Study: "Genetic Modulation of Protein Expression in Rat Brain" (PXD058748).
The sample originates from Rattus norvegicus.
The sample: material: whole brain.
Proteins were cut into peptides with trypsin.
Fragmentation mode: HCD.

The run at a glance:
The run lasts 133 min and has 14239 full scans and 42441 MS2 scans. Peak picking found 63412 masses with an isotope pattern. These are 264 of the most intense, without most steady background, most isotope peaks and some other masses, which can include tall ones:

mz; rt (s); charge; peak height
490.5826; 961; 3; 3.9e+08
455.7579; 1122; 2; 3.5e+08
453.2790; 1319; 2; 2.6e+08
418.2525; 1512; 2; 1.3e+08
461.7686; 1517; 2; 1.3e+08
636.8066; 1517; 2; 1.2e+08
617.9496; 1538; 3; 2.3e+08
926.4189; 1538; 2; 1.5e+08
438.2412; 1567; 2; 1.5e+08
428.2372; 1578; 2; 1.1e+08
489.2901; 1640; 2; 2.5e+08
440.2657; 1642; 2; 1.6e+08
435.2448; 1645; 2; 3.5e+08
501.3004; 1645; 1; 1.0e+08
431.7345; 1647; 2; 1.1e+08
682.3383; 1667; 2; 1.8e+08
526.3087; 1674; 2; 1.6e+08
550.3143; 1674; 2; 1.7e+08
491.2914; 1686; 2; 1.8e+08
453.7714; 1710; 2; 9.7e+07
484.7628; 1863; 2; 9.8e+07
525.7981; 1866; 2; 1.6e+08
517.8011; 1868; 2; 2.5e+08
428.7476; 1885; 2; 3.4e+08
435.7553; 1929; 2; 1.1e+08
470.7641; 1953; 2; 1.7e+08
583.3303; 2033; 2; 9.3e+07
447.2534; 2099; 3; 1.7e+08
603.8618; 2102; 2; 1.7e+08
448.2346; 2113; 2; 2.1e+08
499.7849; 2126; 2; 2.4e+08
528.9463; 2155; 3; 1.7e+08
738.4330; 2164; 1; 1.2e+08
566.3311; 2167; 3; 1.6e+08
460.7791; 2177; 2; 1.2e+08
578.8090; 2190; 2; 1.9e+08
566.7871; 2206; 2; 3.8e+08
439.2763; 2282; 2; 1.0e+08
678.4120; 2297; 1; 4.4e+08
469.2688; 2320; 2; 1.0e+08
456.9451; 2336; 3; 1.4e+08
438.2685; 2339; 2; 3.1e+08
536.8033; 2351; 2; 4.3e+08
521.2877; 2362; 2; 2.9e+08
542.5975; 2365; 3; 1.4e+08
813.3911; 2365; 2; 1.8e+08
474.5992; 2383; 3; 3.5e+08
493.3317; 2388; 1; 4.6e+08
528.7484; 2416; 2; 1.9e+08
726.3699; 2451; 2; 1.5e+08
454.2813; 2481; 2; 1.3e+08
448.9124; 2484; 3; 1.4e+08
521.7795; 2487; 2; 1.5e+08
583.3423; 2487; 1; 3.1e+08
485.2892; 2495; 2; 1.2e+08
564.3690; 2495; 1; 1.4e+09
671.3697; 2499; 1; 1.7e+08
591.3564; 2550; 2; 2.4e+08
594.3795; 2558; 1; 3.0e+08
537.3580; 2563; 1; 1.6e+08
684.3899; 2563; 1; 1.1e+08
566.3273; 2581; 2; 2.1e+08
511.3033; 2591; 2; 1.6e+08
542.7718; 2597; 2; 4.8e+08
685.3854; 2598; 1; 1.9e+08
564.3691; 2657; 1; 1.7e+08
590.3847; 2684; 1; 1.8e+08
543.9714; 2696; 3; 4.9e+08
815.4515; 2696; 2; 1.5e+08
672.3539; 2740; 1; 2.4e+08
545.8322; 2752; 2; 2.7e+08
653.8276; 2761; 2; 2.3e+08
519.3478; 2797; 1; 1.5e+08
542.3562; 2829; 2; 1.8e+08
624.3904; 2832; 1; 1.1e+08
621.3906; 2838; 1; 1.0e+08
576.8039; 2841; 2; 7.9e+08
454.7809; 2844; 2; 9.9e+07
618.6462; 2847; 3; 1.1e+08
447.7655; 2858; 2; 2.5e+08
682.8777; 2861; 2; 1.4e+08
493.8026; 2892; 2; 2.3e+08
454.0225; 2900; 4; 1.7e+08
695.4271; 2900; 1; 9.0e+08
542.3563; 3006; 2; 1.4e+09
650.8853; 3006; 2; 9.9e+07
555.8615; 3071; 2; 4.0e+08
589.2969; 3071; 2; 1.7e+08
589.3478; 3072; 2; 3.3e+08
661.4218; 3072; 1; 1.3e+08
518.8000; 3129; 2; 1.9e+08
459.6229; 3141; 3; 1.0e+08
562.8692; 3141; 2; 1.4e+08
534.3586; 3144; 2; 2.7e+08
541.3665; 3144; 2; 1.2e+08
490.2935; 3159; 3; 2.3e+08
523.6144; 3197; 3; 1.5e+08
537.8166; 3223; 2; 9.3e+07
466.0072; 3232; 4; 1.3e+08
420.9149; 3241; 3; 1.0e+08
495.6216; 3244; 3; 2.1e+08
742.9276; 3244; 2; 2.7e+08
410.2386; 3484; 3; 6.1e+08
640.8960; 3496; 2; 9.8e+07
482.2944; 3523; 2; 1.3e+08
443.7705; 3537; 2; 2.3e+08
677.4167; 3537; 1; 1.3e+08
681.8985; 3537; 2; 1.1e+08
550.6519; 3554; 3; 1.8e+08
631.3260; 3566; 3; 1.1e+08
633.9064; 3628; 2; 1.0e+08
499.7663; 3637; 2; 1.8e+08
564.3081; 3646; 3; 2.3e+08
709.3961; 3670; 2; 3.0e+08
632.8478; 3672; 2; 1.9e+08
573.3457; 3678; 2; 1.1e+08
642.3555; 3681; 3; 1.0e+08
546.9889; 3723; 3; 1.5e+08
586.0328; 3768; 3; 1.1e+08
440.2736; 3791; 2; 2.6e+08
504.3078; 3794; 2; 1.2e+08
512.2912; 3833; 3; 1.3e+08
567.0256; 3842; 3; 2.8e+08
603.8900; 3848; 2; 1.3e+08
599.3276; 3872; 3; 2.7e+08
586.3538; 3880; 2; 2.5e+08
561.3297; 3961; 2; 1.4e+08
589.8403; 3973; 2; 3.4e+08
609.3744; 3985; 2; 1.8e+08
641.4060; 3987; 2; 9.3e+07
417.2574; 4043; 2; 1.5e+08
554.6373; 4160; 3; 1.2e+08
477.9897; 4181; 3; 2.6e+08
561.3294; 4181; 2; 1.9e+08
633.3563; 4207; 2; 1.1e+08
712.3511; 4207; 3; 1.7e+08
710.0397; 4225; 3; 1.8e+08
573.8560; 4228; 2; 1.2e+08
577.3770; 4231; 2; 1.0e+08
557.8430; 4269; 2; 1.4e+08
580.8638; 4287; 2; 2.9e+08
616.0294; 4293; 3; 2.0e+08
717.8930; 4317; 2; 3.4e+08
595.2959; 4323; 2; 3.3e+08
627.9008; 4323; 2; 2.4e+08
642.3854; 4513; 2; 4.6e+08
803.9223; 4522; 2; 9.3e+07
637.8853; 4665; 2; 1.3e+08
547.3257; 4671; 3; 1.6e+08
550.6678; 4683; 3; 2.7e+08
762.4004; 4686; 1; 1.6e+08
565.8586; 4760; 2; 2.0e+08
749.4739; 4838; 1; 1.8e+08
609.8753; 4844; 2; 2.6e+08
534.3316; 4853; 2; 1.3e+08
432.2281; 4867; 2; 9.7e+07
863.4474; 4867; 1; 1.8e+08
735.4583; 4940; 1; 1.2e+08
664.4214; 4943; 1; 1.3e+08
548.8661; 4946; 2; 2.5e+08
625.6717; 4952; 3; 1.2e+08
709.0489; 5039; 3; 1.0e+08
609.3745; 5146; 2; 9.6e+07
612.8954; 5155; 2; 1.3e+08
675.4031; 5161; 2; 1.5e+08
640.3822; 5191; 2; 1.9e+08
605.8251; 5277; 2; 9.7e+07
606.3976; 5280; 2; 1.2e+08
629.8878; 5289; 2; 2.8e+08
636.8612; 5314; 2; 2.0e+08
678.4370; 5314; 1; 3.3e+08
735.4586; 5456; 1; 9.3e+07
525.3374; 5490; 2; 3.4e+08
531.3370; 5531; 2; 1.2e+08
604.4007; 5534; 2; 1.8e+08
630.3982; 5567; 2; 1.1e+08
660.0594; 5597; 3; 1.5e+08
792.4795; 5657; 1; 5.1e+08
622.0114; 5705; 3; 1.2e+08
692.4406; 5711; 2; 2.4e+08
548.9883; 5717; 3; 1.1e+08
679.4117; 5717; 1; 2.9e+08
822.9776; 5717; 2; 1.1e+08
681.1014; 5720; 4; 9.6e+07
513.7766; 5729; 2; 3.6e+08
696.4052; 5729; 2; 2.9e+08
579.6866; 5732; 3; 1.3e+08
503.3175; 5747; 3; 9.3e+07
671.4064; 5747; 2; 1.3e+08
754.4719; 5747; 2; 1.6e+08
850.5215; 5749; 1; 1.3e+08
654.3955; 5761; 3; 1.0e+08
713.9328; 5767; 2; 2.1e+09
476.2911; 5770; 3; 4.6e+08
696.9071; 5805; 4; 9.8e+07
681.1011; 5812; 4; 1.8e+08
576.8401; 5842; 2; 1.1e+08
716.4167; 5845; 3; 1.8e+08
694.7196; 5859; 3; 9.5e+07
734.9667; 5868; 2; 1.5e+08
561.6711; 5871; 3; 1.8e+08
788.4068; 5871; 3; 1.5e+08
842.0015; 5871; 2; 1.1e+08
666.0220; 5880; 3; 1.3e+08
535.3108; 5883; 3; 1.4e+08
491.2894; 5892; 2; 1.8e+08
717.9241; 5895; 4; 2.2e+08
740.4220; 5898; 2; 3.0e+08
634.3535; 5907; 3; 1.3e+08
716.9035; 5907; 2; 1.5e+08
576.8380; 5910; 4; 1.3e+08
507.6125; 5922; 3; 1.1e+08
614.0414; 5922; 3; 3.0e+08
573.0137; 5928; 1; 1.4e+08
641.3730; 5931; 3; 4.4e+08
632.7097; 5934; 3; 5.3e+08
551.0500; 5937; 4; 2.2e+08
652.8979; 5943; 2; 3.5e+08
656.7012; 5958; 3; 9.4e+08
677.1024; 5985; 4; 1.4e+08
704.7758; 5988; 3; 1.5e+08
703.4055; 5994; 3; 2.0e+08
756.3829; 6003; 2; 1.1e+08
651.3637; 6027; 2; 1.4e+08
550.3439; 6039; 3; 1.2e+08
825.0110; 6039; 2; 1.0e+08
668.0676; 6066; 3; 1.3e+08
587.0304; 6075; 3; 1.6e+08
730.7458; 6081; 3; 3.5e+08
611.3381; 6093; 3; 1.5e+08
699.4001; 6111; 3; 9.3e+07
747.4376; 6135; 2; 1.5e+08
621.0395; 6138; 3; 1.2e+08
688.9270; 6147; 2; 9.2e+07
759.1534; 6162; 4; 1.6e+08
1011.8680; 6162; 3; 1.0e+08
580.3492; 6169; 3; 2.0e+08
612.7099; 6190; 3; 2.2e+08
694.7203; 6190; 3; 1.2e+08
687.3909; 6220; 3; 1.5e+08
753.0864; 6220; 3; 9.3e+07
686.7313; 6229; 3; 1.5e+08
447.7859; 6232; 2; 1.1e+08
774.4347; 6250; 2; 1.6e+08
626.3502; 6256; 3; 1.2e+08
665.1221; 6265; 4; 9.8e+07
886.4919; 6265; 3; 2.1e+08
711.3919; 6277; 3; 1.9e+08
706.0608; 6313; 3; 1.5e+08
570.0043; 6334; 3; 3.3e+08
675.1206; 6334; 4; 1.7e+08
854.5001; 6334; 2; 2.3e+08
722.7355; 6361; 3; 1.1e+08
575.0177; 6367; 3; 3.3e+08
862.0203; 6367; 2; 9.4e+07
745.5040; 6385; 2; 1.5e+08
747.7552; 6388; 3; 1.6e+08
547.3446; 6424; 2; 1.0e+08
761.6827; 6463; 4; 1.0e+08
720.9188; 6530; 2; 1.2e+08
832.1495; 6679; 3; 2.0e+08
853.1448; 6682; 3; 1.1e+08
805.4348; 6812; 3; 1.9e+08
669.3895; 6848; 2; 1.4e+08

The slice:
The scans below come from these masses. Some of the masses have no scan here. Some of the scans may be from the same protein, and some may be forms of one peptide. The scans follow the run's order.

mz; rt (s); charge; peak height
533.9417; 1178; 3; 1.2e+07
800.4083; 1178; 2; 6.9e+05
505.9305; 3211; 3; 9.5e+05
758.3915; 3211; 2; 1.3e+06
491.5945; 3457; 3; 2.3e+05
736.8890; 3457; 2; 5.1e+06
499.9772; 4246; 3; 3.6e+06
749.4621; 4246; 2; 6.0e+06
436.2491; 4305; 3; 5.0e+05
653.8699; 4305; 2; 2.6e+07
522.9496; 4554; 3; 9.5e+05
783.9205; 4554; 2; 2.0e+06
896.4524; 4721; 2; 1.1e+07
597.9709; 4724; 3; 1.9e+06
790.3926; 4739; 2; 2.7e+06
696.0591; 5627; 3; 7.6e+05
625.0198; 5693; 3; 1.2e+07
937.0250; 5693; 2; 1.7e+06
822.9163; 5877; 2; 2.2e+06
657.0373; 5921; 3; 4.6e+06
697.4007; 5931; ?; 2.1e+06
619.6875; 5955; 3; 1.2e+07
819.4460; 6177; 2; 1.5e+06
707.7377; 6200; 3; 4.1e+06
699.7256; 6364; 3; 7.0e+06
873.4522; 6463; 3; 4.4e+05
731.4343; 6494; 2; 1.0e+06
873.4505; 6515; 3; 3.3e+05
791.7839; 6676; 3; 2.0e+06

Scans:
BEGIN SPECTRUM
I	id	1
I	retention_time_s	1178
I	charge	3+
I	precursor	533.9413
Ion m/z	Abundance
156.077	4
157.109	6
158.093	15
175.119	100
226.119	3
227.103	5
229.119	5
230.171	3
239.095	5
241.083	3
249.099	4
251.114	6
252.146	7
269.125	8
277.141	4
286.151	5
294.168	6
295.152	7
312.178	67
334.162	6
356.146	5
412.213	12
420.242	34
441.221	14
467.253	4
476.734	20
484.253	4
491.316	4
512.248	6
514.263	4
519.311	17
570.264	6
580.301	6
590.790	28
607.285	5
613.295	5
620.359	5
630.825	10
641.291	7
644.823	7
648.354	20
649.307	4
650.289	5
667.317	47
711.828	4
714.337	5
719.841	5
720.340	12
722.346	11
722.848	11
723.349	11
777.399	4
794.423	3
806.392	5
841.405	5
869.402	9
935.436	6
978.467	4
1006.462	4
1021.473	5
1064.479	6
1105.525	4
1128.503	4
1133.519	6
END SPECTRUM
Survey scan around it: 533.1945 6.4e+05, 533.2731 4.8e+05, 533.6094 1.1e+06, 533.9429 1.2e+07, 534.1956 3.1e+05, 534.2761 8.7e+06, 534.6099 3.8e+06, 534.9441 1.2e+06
Labelled peaks: 175.12: y1 | 312.18: y2 | 441.22: y3 | 570.26: y4 | 667.32: y5 | 334.16: y5++ | 412.21: y6++ | 476.73: y7++ | 590.79: y9++ | 420.24: b1 | 519.31: b2 | 648.35: b3 | 777.40: b4 | 467.25: b5++ | 580.30: b7++ | 644.82: b8++ | 157.11: y1-H2O | 158.09: y1-NH3 | 294.17: y2-H2O | 295.15: y2-NH3 | 649.31: y5-H2O | 650.29: y5-NH3 | 806.39: y6-NH3 | 935.44: y7-NH3 | 1064.48: y8-NH3 | 491.32: a2 | 620.36: a3 | 227.10: internal PE | 229.12: internal VE | 286.15: internal ER | 356.15: internal PEE | 512.25: internal EERP | 514.26: internal VEER
Proposed sequence: (tmtpro)-DVEERPEEHR (confident)
Protein: Centriole, cilia and spindle-associated protein (Ccsap, A0ABK0LGN9)

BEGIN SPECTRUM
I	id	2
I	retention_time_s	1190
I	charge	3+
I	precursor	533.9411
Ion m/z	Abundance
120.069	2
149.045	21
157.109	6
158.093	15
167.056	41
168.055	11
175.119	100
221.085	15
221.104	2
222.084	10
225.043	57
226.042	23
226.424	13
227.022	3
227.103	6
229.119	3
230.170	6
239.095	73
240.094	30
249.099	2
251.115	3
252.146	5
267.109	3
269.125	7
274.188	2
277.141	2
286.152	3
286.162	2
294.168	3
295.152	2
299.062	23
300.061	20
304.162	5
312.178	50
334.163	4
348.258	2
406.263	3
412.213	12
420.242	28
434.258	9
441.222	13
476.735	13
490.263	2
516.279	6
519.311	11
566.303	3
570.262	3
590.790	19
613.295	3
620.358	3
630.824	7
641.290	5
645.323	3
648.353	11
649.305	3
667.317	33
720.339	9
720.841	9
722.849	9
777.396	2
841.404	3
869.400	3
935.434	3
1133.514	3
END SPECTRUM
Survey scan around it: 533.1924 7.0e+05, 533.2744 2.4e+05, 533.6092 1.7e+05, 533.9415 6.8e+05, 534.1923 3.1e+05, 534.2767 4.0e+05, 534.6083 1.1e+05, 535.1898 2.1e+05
Same precursor as scan 1 and at about the same time. Shared peaks include scan 1's y2, y3, y4, y5, y5++, y6++, y7++ and y9++.
Labelled peaks: 175.12: y1 | 312.18: y2 | 441.22: y3 | 570.26: y4 | 667.32: y5 | 334.16: y5++ | 412.21: y6++ | 476.74: y7++ | 590.79: y9++ | 420.24: b1 | 519.31: b2 | 648.35: b3 | 777.40: b4 | 157.11: y1-H2O | 158.09: y1-NH3 | 294.17: y2-H2O | 295.15: y2-NH3 | 649.31: y5-H2O | 935.43: y7-NH3 | 620.36: a3 | 227.10: internal PE | 229.12: internal VE | 249.10: internal EH-H2O | 267.11: internal EH | 286.15: internal ER
Proposed sequence: (tmtpro)-DVEERPEEHR (confident)
Protein: Centriole, cilia and spindle-associated protein (Ccsap, A0ABK0LGN9)

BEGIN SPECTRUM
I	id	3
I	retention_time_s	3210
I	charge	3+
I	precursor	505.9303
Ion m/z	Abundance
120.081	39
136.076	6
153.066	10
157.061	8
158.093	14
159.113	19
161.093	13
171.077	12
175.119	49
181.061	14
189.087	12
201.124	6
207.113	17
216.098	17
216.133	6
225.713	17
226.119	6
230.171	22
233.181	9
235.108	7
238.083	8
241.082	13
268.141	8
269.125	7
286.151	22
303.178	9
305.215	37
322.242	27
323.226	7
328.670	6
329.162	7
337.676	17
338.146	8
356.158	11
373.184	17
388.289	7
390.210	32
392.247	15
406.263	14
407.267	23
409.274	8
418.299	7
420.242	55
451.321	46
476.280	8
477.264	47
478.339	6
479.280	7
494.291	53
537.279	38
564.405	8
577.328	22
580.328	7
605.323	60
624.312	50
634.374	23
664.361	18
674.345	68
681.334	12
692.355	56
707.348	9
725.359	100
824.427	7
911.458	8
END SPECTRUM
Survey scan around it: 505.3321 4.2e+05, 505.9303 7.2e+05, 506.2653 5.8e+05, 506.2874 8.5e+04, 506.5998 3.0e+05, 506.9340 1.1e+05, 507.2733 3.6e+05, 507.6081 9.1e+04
Labelled peaks: 175.12: y1 | 303.18: y2 | 390.21: y3 | 537.28: y4 | 624.31: y5 | 725.36: y6 | 824.43: y7 | 911.46: y8 | 420.24: b1 | 477.26: b2 | 605.32: b3 | 692.36: b4 | 158.09: y1-NH3 | 286.15: y2-NH3 | 373.18: y3-NH3 | 707.35: y6-H2O | 674.35: b4-H2O | 392.25: a1 | 577.33: a3 | 664.36: a4 | 161.09: internal TS-CO | 171.08: internal TS-H2O | 189.09: internal TS | 201.12: internal VT | 207.11: internal SF-CO | 216.10: internal QS | 235.11: internal SF | 120.08: imm. F | 305.22: intact tag
Proposed sequence: (tmtpro)-DGQSVTSFSQR (confident)
Protein: Chondroitin sulfate proteoglycan 4 (Cspg4, Q00657)

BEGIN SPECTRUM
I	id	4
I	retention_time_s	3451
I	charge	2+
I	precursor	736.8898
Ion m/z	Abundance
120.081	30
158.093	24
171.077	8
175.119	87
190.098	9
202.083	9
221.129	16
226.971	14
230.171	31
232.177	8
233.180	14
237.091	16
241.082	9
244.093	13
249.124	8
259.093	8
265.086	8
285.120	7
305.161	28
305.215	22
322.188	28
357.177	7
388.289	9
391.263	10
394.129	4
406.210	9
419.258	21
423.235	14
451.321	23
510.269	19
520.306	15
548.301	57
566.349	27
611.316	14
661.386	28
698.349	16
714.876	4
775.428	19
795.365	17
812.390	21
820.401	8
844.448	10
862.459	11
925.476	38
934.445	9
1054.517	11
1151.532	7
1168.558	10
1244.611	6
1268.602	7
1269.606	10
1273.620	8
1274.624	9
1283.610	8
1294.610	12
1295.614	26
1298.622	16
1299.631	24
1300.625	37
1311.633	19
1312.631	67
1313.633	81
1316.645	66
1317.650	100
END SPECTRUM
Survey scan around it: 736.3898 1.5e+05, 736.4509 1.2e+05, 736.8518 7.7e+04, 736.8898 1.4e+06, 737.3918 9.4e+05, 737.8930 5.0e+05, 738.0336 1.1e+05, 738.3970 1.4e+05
Labelled peaks: 175.12: y1 | 322.19: y2 | 423.24: y3 | 510.27: y4 | 611.32: y5 | 698.35: y6 | 812.39: y7 | 925.48: y8 | 1054.52: y9 | 419.26: b1 | 548.30: b2 | 661.39: b3 | 775.43: b4 | 862.46: b5 | 158.09: y1-NH3 | 305.16: y2-NH3 | 406.21: y3-NH3 | 795.37: y7-NH3 | 844.45: b5-H2O | 391.26: a1 | 520.31: a2 | 357.18: internal EIN | 120.08: imm. F | 305.22: intact tag
Proposed sequence: (tmtpro)-NEINSTSTFR (confident)
Protein: Jouberin (Ahi1, Q6DTM3)

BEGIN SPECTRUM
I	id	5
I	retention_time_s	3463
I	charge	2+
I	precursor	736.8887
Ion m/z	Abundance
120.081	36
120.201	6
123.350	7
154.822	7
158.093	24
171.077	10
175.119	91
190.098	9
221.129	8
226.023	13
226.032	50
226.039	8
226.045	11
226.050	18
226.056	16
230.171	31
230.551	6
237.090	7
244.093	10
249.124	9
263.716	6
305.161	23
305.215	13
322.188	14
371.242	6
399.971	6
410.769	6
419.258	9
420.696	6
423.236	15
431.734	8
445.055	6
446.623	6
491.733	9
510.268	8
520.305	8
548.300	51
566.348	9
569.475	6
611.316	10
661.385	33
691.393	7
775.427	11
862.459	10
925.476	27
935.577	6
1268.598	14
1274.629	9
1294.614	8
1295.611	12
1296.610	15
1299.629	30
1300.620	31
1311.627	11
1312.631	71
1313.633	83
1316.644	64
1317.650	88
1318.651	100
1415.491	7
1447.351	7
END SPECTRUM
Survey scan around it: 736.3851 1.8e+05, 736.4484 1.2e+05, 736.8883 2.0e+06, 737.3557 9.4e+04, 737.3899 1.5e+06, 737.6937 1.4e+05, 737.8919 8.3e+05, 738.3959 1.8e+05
The same precursor as scan 4 and at about the same time. Shared peaks include that scan's b4, b5, y1, y2, y3, y4, y5 and y8.
Labelled peaks: 175.12: y1 | 322.19: y2 | 423.24: y3 | 510.27: y4 | 611.32: y5 | 925.48: y8 | 419.26: b1 | 548.30: b2 | 661.39: b3 | 775.43: b4 | 862.46: b5 | 158.09: y1-NH3 | 305.16: y2-NH3 | 520.31: a2 | 120.08: imm. F | 305.22: intact tag
Proposed sequence: (tmtpro)-NEINSTSTFR (confident)
Protein: Jouberin (Ahi1, Q6DTM3)

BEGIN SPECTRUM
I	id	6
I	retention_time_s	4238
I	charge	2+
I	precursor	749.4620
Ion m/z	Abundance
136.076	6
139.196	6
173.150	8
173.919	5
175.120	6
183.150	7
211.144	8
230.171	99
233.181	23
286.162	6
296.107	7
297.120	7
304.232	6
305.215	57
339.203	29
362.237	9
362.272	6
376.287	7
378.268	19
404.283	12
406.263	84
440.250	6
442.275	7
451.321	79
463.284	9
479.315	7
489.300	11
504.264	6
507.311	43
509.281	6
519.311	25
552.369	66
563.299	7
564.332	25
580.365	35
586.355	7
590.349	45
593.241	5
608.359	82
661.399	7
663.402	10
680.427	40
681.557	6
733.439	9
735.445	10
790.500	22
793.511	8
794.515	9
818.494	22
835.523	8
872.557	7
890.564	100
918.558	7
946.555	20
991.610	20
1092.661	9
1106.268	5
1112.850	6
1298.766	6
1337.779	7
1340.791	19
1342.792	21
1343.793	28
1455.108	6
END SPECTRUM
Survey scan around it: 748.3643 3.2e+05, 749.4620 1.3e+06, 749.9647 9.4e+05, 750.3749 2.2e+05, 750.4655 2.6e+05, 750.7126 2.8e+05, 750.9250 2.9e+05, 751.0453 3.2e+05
Labelled peaks: 451.32: y1 | 552.37: y2 | 680.43: y3 | 793.51: y4 | 890.56: y5 | 991.61: y6 | 1092.66: y7 | 406.26: b1 | 507.31: b2 | 608.36: b3 | 818.49: b5 | 946.56: b6 | 663.40: y3-NH3 | 872.56: y5-H2O | 489.30: b2-H2O | 590.35: b3-H2O | 378.27: a1 | 479.32: a2 | 580.37: a3 | 790.50: a5 | 918.56: a6 | 183.15: internal PL-CO | 211.14: internal PL | 339.20: internal PLQ | 440.25: internal TPLQ | 305.22: intact tag
Proposed sequence: (tmtpro)-TTTPLQTK(tmtpro) (confident)
Protein: Methionine--tRNA ligase, cytoplasmic (Mars1, D3Z941)

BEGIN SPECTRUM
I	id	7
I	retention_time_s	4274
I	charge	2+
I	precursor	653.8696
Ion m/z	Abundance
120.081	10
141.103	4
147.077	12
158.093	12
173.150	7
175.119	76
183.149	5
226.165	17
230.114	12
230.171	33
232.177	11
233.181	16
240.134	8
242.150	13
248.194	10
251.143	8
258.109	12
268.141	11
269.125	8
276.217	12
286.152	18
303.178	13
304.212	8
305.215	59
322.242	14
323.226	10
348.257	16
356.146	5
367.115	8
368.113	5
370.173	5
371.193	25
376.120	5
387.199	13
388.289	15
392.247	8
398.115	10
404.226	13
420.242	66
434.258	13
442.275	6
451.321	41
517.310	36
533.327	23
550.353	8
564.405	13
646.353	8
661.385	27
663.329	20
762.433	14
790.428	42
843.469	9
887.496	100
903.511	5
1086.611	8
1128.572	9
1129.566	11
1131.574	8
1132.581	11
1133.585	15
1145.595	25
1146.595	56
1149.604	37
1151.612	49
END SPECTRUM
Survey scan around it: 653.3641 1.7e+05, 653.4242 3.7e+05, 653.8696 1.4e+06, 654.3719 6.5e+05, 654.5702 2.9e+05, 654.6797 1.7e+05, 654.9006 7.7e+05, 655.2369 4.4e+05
Labelled peaks: 175.12: y1 | 303.18: y2 | 404.23: y3 | 517.31: y4 | 646.35: y5 | 887.50: y7 | 420.24: b1 | 533.33: b2 | 661.39: b3 | 790.43: b4 | 903.51: b5 | 158.09: y1-NH3 | 286.15: y2-NH3 | 387.20: y3-NH3 | 392.25: a1 | 762.43: a4 | 371.19: internal LQE | 305.22: intact tag
Proposed sequence: (tmtpro)-DLQEITQR (confident)
Protein: DOP1 leucine zipper like protein B (Dop1b, A0ABK0LFK5)

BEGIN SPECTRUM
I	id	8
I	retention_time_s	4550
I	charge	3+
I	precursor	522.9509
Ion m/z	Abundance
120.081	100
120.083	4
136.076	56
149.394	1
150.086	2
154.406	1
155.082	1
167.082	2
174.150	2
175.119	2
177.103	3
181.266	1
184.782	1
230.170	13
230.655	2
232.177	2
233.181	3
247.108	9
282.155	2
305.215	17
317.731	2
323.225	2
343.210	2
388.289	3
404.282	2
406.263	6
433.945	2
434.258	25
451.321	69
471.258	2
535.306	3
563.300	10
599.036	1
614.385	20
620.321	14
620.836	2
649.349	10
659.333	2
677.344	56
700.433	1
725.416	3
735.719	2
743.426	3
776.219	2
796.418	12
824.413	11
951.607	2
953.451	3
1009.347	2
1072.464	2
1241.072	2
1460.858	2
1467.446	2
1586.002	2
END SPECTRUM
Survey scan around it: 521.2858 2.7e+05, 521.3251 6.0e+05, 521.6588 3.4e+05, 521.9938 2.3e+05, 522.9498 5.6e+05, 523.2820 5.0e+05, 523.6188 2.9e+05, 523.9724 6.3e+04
Labelled peaks: 451.32: y1 | 614.39: y2 | 743.43: y3 | 434.26: b1 | 563.30: b2 | 620.32: b3 | 677.34: b4 | 824.41: b5 | 953.45: b6 | 725.42: y3-H2O | 659.33: b4-H2O | 406.26: a1 | 535.31: a2 | 649.35: a4 | 796.42: a5 | 120.08: imm. F | 136.08: imm. Y | 305.22: intact tag
Proposed sequence: (tmtpro)-EEGGFEYK(tmtpro) (confident)
Protein: Coatomer subunit gamma-1 (Copg1, Q4AEF8)

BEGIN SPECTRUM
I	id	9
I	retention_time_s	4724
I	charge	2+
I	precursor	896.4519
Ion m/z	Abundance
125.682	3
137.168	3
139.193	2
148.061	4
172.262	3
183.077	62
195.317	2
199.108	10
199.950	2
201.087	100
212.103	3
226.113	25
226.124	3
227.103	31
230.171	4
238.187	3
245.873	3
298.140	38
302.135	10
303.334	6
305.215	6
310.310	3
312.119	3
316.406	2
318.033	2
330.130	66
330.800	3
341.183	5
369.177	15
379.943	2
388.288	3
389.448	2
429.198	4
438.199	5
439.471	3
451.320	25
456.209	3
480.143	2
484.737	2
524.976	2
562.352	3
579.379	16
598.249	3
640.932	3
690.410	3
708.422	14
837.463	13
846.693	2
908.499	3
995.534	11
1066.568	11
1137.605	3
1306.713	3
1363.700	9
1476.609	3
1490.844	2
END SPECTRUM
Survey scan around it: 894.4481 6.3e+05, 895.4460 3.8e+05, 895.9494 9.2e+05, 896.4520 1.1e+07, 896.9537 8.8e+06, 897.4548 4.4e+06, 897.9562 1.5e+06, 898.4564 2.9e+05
Labelled peaks: 451.32: y1 | 579.38: y2 | 708.42: y3 | 837.46: y4 | 908.50: y5 | 995.53: y6 | 1066.57: y7 | 1137.61: y8 | 1363.70: y10 | 201.09: b2 | 330.13: b3 | 429.20: b4 | 562.35: y2-NH3 | 690.41: y3-H2O | 183.08: b2-H2O | 312.12: b3-H2O | 302.14: a3 | 199.11: internal PE-CO | 227.10: internal PE | 298.14: internal PEA | 369.18: internal PEAA | 456.21: internal PEAAS | 305.22: intact tag
Proposed sequence: (ac)-SAEVPEAASAEEQK(tmtpro) (confident)
Protein: cAMP-regulated phosphoprotein 19 (Arpp19, Q712U5)

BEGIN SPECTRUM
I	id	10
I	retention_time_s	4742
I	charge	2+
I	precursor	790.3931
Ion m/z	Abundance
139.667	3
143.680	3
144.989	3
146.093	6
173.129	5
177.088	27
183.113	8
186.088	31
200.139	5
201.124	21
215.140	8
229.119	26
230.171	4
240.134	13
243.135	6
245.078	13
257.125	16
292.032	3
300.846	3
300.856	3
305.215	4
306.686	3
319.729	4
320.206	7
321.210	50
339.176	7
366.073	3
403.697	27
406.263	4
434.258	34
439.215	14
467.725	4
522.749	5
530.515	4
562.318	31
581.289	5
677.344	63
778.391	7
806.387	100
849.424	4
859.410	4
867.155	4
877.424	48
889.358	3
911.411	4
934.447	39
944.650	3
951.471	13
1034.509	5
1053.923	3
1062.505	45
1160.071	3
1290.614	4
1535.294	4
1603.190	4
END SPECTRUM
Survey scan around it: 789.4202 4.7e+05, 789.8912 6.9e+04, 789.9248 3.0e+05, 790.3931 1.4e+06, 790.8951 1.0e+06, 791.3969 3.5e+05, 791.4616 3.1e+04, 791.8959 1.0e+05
Labelled peaks: 177.09: y2 | 434.26: b1 | 562.32: b2 | 677.34: b3 | 806.39: b4 | 877.42: b5 | 934.45: b6 | 1062.51: b7 | 1290.61: b9 | 859.41: b5-H2O | 406.26: a1 | 778.39: a4 | 849.42: a5 | 1034.51: a7 | 173.13: internal IS-CO | 183.11: internal IS-H2O | 186.09: internal GQ | 201.12: internal IS | 215.14: internal EI-CO | 229.12: internal VE | 243.14: internal EI | 245.08: internal DE | 257.13: internal AGQ | 305.22: intact tag
Proposed sequence: (tmtpro)-EQDEAGQVEISA (confident)
Protein: Hepatic and glial cell adhesion molecule (Hepacam, A0A8I6B3X3)

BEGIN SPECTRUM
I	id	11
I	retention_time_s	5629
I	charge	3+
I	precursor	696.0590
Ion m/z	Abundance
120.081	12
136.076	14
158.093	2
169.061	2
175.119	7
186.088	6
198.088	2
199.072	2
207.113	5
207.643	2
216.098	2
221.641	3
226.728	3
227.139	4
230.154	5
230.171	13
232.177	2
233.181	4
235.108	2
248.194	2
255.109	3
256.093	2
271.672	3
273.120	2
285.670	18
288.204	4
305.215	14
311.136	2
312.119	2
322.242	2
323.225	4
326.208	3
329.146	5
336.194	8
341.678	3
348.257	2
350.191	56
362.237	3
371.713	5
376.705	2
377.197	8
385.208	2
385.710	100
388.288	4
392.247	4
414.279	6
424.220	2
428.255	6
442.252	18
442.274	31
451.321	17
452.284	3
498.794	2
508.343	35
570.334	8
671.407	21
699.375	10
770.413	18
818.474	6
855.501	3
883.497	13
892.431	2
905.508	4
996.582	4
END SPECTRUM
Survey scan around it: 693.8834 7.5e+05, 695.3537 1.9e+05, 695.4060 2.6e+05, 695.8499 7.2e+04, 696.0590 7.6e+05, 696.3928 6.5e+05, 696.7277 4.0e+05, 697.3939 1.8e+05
Labelled peaks: 451.32: y1 | 508.34: y2 | 671.41: y3 | 818.47: y4 | 905.51: y5 | 442.27: b1 | 221.64: b1++ | 570.33: b2 | 285.67: b2++ | 699.38: b3 | 350.19: b3++ | 770.41: b4 | 385.71: b4++ | 883.50: b5 | 442.25: b5++ | 996.58: b6 | 498.79: b6++ | 341.68: b3-NH3++ | 376.71: b4-H2O++ | 377.20: b4-NH3++ | 414.28: a1 | 855.50: a5 | 158.09: internal GQ-CO | 186.09: internal GQ | 198.09: internal QS-H2O | 207.11: internal SF-CO | 216.10: internal QS | 235.11: internal SF | 255.11: internal GQS-H2O | 273.12: internal GQS | 311.14: internal QEA-H2O | 329.15: internal QEA | 120.08: imm. F | 136.08: imm. Y | 305.22: intact tag
Proposed sequence: (tmtpro)-HQEALIGQSFYGK(tmtpro) (confident)
Protein: DOP1 leucine zipper like protein B (Dop1b, A0ABK0LFK5)

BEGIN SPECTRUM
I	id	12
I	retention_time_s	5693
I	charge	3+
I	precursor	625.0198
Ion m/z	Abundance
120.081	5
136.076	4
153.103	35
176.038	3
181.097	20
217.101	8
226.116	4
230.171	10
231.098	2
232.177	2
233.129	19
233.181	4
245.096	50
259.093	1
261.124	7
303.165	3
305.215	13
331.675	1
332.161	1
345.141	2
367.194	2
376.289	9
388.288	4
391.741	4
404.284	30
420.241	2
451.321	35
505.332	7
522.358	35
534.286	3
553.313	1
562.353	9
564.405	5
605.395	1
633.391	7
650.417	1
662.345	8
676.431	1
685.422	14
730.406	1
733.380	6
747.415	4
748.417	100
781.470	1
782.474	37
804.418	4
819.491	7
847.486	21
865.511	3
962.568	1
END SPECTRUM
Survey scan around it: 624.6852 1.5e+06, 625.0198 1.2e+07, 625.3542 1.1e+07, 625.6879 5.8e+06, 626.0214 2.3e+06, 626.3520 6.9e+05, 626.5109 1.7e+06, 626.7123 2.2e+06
Labelled peaks: 451.32: y1 | 522.36: y2 | 685.42: y3 | 782.47: y4 | 391.74: y4++ | 404.28: b1 | 505.33: b2 | 562.35: b3 | 633.39: b4 | 748.42: b5 | 847.49: b6 | 865.51: y5-CH4SO | 962.57: y6-CH4SO | 730.41: b5-H2O | 376.29: a1 | 605.40: a4 | 819.49: a6 | 217.10: internal PM(ox)-CO | 233.13: internal PY-CO | 245.10: internal PM(ox) | 261.12: internal PY | 332.16: internal PYA | 345.14: internal TGAD | 136.08: imm. Y | 305.22: intact tag
Proposed sequence: (tmtpro)-VTGADVPM(ox)PYAK(tmtpro) (confident)
Protein: Pyruvate dehydrogenase E1 component subunit beta, mitochondrial (Pdhb, P49432)

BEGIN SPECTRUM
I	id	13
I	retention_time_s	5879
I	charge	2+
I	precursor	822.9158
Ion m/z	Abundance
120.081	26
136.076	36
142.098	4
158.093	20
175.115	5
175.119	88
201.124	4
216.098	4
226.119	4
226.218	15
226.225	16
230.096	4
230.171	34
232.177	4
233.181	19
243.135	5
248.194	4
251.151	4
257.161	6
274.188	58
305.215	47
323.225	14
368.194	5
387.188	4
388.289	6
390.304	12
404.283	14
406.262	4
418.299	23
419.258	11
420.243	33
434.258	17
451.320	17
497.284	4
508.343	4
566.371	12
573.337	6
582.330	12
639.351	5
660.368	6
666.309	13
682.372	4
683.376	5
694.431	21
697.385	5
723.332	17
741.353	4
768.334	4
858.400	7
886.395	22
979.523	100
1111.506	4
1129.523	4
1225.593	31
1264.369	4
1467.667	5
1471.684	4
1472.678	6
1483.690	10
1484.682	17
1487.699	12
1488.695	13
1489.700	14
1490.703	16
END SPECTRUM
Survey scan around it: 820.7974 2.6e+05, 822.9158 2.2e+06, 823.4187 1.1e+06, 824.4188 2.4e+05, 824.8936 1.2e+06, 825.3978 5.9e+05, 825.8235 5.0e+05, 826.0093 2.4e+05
Labelled peaks: 175.12: y1 | 274.19: y2 | 573.34: y5 | 660.37: y6 | 979.52: y9 | 1225.59: y11 | 420.24: b1 | 666.31: b3 | 723.33: b4 | 886.40: b5 | 1129.52: b8 | 158.09: y1-NH3 | 257.16: y2-NH3 | 1111.51: b8-H2O | 858.40: a5 | 243.14: internal LE | 387.19: internal SGLE | 136.08: imm. Y | 305.22: intact tag
Proposed sequence: (tmtpro)-DMDGYVSGLEVR (confident)
Protein: Epidermal growth factor receptor pathway substrate 15 (Eps15, A0A8I5YC99)

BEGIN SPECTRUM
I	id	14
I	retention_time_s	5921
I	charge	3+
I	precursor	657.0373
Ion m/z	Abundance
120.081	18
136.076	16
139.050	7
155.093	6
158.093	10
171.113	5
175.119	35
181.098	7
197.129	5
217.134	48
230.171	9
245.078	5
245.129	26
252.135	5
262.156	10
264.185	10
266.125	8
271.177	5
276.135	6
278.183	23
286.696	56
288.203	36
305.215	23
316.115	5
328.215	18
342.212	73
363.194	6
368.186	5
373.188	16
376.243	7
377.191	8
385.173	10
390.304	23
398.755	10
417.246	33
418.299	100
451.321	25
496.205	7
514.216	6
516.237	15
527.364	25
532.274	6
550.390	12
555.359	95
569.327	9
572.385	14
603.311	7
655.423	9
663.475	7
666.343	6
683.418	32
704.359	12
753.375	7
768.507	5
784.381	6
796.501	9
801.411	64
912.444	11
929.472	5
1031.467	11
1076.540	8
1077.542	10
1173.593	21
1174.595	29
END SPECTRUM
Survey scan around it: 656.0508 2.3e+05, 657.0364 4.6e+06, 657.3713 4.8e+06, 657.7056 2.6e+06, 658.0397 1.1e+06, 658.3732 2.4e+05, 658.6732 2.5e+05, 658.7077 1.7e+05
Labelled peaks: 175.12: y1 | 288.20: y2 | 417.25: y3 | 532.27: y4 | 603.31: y5 | 704.36: y6 | 801.41: y7 | 929.47: y8 | 1076.54: y9 | 1173.59: y10 | 418.30: b1 | 555.36: b2 | 278.18: b2++ | 683.42: b3 | 342.21: b3++ | 796.50: b4 | 398.76: b4++ | 158.09: y1-NH3 | 271.18: y2-NH3 | 784.38: y7-NH3 | 912.44: y8-NH3 | 390.30: a1 | 527.36: a2 | 655.42: a3 | 768.51: a4 | 217.13: internal PF-CO | 245.08: internal DE | 245.13: internal PF | 266.13: internal HQ | 276.14: internal FQ | 316.12: internal ADE | 373.19: internal PFQ | 385.17: internal PTAD | 514.22: internal PTADE | 120.08: imm. F | 305.22: intact tag | 1077.54: y9 M+1 | 1174.60: y10 M+1
Proposed sequence: (tmtpro)-LHQLPFQPTADELR (confident)
Protein: non-specific serine/threonine protein kinase (Mast3, A0A8I6A5R8)

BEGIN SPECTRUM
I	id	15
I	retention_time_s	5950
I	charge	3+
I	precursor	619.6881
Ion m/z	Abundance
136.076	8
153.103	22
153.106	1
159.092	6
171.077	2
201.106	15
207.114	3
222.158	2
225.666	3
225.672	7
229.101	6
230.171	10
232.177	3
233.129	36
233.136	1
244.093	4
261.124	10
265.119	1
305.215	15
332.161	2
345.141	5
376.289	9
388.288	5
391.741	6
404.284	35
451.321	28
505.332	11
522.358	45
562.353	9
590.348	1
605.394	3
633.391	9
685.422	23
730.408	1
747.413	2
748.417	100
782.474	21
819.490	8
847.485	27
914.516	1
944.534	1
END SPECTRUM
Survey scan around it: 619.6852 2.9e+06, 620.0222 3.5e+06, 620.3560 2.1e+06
Against scan 12, the neutral mass is about 16.00 Da lighter. Shared peaks include that scan's b4, b5, b6, y1, y2, y3, y4 and y4++.
Labelled peaks: 451.32: y1 | 522.36: y2 | 685.42: y3 | 782.47: y4 | 391.74: y4++ | 404.28: b1 | 505.33: b2 | 562.35: b3 | 633.39: b4 | 748.42: b5 | 847.49: b6 | 944.53: b7 | 730.41: b5-H2O | 376.29: a1 | 605.39: a4 | 819.49: a6 | 201.11: internal PM-CO | 229.10: internal PM | 233.13: internal PY-CO | 244.09: internal GAD | 261.12: internal PY | 332.16: internal PYA | 345.14: internal TGAD | 136.08: imm. Y | 305.22: intact tag
Proposed sequence: (tmtpro)-VTGADVPMPYAK(tmtpro) (confident)
Protein: Pyruvate dehydrogenase E1 component subunit beta, mitochondrial (Pdhb, P49432)

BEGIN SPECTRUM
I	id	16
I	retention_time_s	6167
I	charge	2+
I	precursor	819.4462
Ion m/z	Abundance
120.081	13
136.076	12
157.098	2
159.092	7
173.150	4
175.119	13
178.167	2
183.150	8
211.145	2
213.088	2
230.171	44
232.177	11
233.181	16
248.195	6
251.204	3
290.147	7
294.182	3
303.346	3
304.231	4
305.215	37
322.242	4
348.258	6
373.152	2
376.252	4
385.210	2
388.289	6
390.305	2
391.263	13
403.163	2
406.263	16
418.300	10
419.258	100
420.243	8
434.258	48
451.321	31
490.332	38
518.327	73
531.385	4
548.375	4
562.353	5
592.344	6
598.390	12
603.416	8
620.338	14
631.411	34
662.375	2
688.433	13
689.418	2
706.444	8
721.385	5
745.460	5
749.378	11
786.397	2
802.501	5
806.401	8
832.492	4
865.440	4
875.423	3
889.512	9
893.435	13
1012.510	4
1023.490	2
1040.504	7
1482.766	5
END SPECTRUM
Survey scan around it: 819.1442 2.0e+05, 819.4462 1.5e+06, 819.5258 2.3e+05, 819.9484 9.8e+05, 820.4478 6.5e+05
Labelled peaks: 451.32: y1 | 598.39: y2 | 745.46: y3 | 832.49: y4 | 889.51: y5 | 434.26: b1 | 620.34: b2 | 749.38: b3 | 806.40: b4 | 893.44: b5 | 1040.50: b6 | 875.42: b5-H2O | 406.26: a1 | 592.34: a2 | 721.39: a3 | 865.44: a5 | 1012.51: a6 | 373.15: internal WEG | 120.08: imm. F | 159.09: imm. W | 305.22: intact tag
Proposed sequence: (tmtpro)-EWEGSFFK(tmtpro) (confident)
Protein: RCG34143 (Krt222, A6HIX3)

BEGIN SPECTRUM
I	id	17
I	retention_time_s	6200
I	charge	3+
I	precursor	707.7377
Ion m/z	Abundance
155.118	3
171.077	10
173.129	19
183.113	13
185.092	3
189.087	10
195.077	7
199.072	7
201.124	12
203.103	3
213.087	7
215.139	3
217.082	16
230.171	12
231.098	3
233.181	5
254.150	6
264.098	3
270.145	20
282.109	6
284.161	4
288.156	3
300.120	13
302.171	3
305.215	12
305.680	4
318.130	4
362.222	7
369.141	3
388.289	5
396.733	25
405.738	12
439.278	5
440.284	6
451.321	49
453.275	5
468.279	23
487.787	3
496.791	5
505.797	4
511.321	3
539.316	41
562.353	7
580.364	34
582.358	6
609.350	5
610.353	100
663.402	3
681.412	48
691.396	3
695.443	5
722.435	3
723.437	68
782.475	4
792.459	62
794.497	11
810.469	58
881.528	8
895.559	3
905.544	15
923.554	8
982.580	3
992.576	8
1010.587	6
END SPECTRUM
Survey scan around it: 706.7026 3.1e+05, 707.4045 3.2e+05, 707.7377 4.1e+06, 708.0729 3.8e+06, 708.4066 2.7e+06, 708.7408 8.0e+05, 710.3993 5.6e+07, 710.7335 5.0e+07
Labelled peaks: 451.32: y1 | 580.36: y2 | 681.41: y3 | 794.50: y4 | 881.53: y5 | 982.58: y6 | 468.28: b1 | 539.32: b2 | 610.35: b3 | 723.44: b4 | 810.47: b5 | 923.55: b6 | 1010.59: b7 | 562.35: y2-H2O | 663.40: y3-H2O | 792.46: b5-H2O | 905.54: b6-H2O | 992.58: b7-H2O | 440.28: a1 | 511.32: a2 | 582.36: a3 | 695.44: a4 | 782.48: a5 | 895.56: a6 | 171.08: internal TS-H2O | 173.13: internal LS-CO | 183.11: internal LS-H2O | 189.09: internal TS | 199.07: internal SE-H2O | 201.12: internal LS | 203.10: internal ET-CO | 213.09: internal ET-H2O | 215.14: internal LT | 217.08: internal SE | 231.10: internal ET | 270.15: internal SLS-H2O | 284.16: internal TSL-H2O | 288.16: internal SLS | 300.12: internal SET-H2O | 302.17: internal TSL | 318.13: internal SET | 305.22: intact tag
Proposed sequence: (tmtpro)-YAALSLSETSLTEK(tmtpro) (confident)
Protein: Apical junction component 1 homolog (Ajm1, D3ZTF0)

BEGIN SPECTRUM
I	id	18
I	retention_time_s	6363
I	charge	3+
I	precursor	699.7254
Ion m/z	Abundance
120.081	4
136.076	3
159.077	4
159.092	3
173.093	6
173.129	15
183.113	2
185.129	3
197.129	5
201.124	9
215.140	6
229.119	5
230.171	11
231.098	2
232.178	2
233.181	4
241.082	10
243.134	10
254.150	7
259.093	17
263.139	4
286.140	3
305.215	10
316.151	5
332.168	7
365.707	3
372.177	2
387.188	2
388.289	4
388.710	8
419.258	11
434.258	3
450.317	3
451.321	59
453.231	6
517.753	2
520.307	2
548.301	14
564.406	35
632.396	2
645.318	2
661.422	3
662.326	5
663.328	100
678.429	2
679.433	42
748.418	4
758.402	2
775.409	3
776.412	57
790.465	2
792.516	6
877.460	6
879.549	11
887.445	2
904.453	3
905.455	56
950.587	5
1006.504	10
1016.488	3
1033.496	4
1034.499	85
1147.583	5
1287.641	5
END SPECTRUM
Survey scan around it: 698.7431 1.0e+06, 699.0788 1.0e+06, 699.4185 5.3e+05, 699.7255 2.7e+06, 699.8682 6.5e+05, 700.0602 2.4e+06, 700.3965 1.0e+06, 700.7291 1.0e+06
Labelled peaks: 451.32: y1 | 564.41: y2 | 679.43: y3 | 792.52: y4 | 879.55: y5 | 950.59: y6 | 419.26: b1 | 548.30: b2 | 663.33: b3 | 776.41: b4 | 905.46: b5 | 1034.50: b6 | 1147.58: b7 | 661.42: y3-H2O | 645.32: b3-H2O | 758.40: b4-H2O | 887.45: b5-H2O | 1016.49: b6-H2O | 1287.64: b9-H2O | 520.31: a2 | 748.42: a4 | 877.46: a5 | 1006.50: a6 | 159.08: internal AS | 173.13: internal SI-CO | 183.11: internal SI-H2O | 185.13: internal IA | 201.12: internal SI | 215.14: internal LE-CO | 229.12: internal DL | 231.10: internal EE-CO | 241.08: internal EE-H2O | 243.13: internal LE | 259.09: internal EE | 316.15: internal SID | 372.18: internal LEE | 387.19: internal ASID | 305.22: intact tag
Proposed sequence: (tmtpro)-NEDLEEIASIDLK(tmtpro) (confident)
Protein: Immunoglobulin-binding protein 1 (Igbp1, O08836)

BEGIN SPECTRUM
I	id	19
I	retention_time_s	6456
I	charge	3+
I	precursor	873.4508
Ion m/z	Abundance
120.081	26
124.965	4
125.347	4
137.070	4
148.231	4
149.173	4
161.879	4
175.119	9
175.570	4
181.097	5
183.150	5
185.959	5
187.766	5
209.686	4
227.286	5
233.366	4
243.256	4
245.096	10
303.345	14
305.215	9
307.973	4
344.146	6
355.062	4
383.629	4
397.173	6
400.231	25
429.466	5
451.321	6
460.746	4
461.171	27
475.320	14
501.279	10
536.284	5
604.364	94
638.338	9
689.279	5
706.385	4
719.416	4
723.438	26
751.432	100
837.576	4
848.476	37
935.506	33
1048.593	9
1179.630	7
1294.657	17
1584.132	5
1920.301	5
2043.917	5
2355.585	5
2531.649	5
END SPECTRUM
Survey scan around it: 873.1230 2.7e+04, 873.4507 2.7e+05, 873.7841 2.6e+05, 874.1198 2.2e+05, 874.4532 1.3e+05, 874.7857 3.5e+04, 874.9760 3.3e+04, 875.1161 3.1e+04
Labelled peaks: 175.12: y1 | 400.23: y3 | 501.28: y4 | 638.34: y5 | 935.51: y8 | 1048.59: y9 | 1179.63: y10 | 1294.66: y11 | 475.32: b2 | 604.36: b3 | 751.43: b4 | 723.44: a4 | 245.10: internal PM(ox) | 344.15: internal DLD | 461.17: internal PM(ox)TD | 689.28: internal PM(ox)TDLD | 120.08: imm. F | 305.22: intact tag
Proposed sequence: (tmtpro)-GLEFPM(ox)TDLDMLSPIHTPQR (confident)
Protein: Target of myb1 homolog (Chicken), isoform CRA_a (Tom1, A6JY95)

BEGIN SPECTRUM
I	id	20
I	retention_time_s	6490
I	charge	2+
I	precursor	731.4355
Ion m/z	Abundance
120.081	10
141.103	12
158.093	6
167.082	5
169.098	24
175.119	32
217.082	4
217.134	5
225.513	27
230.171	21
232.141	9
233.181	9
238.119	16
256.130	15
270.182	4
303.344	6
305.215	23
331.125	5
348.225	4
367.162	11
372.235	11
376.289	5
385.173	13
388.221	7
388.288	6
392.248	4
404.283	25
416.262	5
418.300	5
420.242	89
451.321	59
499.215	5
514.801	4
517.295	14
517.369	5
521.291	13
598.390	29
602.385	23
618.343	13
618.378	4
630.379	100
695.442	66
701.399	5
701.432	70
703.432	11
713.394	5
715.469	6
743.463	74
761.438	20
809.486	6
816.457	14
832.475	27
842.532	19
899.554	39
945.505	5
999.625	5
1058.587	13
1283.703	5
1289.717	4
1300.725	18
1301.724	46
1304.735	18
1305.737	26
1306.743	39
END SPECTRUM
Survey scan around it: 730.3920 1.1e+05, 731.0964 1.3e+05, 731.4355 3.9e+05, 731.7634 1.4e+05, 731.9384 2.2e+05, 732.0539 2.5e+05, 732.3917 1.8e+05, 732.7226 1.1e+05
Labelled peaks: 175.12: y1 | 232.14: y2 | 416.26: y4 | 701.43: y7 | 816.46: y8 | 945.51: y9 | 1058.59: y10 | 404.28: b1 | 517.37: b2 | 761.44: b4 | 832.48: b5 | 158.09: y1-NH3 | 376.29: a1 | 305.22: intact tag
Proposed sequence: (tmtpro)-VLEDALTAIGR (confident)
Protein: Death domain-containing membrane protein NRADD (Nradd, Q8K5A9)

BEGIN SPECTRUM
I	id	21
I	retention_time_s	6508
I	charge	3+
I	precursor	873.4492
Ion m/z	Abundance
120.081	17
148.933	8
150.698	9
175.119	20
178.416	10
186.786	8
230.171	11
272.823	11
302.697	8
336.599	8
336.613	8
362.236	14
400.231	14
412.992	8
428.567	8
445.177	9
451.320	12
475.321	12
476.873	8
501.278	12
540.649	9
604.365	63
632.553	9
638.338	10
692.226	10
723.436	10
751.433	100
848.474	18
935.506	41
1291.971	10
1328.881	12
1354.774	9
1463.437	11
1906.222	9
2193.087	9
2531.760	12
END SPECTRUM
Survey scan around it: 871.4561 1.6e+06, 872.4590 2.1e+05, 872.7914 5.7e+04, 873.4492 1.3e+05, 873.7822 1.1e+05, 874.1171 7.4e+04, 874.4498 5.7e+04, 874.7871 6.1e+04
Same precursor as scan 19. Recurring here: scan 19's b2, b3, b4, y1, y3, y4, y5 and y8.
Labelled peaks: 175.12: y1 | 400.23: y3 | 501.28: y4 | 638.34: y5 | 935.51: y8 | 362.24: b1 | 475.32: b2 | 604.37: b3 | 751.43: b4 | 723.44: a4 | 120.08: imm. F
Proposed sequence: (tmtpro)-GLEFPM(ox)TDLDMLSPIHTPQR (possible); else (tmtpro)-GLEFPMTDLDM(ox)LSPIHTPQR (possible)
Protein: Target of myb1 homolog (Chicken), isoform CRA_a (Tom1, A6JY95)

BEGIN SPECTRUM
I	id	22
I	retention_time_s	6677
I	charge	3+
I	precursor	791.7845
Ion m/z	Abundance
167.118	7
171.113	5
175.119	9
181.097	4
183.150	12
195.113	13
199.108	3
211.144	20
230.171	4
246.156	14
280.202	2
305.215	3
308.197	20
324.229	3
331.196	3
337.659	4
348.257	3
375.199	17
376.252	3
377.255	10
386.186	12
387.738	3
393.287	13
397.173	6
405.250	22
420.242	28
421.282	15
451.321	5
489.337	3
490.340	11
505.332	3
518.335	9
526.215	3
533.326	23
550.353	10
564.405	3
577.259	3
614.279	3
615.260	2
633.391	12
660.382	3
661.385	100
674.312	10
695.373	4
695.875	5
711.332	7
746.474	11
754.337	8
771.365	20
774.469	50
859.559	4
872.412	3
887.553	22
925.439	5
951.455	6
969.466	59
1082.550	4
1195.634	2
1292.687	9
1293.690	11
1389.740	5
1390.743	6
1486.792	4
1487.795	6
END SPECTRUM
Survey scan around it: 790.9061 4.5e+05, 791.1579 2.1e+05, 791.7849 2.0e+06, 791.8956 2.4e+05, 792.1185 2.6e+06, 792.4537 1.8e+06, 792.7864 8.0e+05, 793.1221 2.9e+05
Labelled peaks: 175.12: y1 | 246.16: y2 | 375.20: y3 | 577.26: y5 | 674.31: y6 | 337.66: y6++ | 771.37: y7 | 386.19: y7++ | 872.41: y8 | 969.47: y9 | 1082.55: y10 | 1195.63: y11 | 1292.69: y12 | 1389.74: y13 | 695.37: y13++ | 1486.79: y14 | 420.24: b1 | 533.33: b2 | 661.39: b3 | 774.47: b4 | 887.55: b5 | 754.34: y7-NH3 | 951.46: y9-H2O | 505.33: a2 | 633.39: a3 | 746.47: a4 | 859.56: a5 | 167.12: internal PP-CO | 171.11: internal PT-CO | 181.10: internal PT-H2O | 183.15: internal LP-CO | 195.11: internal PP | 199.11: internal PT | 211.14: internal LP | 308.20: internal LPP | 324.23: internal ILP | 397.17: internal PPSD | 405.25: internal LPPP | 421.28: internal ILPP | 518.34: internal PPPLI | 526.22: internal PPSDE | 305.22: intact tag | 695.88: y13++ M+1 | 1293.69: y12 M+1 | 1390.74: y13 M+1 | 1487.80: y14 M+1
Proposed sequence: (tmtpro)-DLQILPPPLIPTPPSDEAR (confident)
Protein: Sorting nexin-15 (Snx15, Q4V896)

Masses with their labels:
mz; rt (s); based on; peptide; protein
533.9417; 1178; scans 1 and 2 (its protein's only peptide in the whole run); (tmtpro)-DVEERPEEHR; Ccsap (rests on one peptide)
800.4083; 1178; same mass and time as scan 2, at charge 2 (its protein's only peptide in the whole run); (tmtpro)-DVEERPEEHR; Ccsap (rests on one peptide)
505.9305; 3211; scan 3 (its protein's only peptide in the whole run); (tmtpro)-DGQSVTSFSQR; Cspg4 (rests on one peptide)
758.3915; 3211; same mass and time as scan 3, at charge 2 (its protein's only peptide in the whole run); (tmtpro)-DGQSVTSFSQR; Cspg4 (rests on one peptide)
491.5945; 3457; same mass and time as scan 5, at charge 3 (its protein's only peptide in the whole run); (tmtpro)-NEINSTSTFR; Ahi1 (rests on one peptide)
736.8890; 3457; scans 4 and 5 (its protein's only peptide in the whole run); (tmtpro)-NEINSTSTFR; Ahi1 (rests on one peptide)
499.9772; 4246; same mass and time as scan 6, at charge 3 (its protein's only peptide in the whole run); (tmtpro)-TTTPLQTK(tmtpro); Mars1 (rests on one peptide)
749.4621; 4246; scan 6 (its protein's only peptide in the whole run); (tmtpro)-TTTPLQTK(tmtpro); Mars1 (rests on one peptide)
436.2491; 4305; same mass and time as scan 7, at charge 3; (tmtpro)-DLQEITQR; Dop1b
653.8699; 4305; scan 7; (tmtpro)-DLQEITQR; Dop1b
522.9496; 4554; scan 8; (tmtpro)-EEGGFEYK(tmtpro); Copg1
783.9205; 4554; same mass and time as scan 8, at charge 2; (tmtpro)-EEGGFEYK(tmtpro); Copg1
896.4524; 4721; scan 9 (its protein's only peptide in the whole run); (ac)-SAEVPEAASAEEQK(tmtpro); Arpp19 (rests on one peptide)
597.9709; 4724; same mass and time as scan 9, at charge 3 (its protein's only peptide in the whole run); (ac)-SAEVPEAASAEEQK(tmtpro); Arpp19 (rests on one peptide)
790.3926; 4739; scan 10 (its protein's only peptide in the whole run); (tmtpro)-EQDEAGQVEISA; Hepacam (rests on one peptide)
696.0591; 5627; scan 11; (tmtpro)-HQEALIGQSFYGK(tmtpro); Dop1b
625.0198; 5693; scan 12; (tmtpro)-VTGADVPM(ox)PYAK(tmtpro); Pdhb
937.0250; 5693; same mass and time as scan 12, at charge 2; (tmtpro)-VTGADVPM(ox)PYAK(tmtpro); Pdhb
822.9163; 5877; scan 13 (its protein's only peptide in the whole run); (tmtpro)-DMDGYVSGLEVR; Eps15 (rests on one peptide)
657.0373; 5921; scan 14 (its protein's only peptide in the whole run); (tmtpro)-LHQLPFQPTADELR; Mast3 (rests on one peptide)
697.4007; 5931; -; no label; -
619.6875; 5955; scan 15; (tmtpro)-VTGADVPMPYAK(tmtpro); Pdhb
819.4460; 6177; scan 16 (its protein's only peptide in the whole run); (tmtpro)-EWEGSFFK(tmtpro); Krt222 (rests on one peptide)
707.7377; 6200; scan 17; (tmtpro)-YAALSLSETSLTEK(tmtpro); Ajm1
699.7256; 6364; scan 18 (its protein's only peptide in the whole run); (tmtpro)-NEDLEEIASIDLK(tmtpro); Igbp1 (rests on one peptide)
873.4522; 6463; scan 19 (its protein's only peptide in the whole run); (tmtpro)-GLEFPM(ox)TDLDMLSPIHTPQR; Tom1 (rests on one peptide)
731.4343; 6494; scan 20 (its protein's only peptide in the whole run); (tmtpro)-VLEDALTAIGR; Nradd (rests on one peptide)
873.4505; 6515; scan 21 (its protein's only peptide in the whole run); (tmtpro)-GLEFPM(ox)TDLDMLSPIHTPQR (site uncertain); Tom1 (rests on one peptide)
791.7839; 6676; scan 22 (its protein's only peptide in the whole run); (tmtpro)-DLQILPPPLIPTPPSDEAR; Snx15 (rests on one peptide)

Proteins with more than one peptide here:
- Scans 7 and 11: 2 peptides of DOP1 leucine zipper like protein B (Dop1b, A0ABK0LFK5). These scans cover residues 1282-1294 and 1836-1843 of its 2306 residues.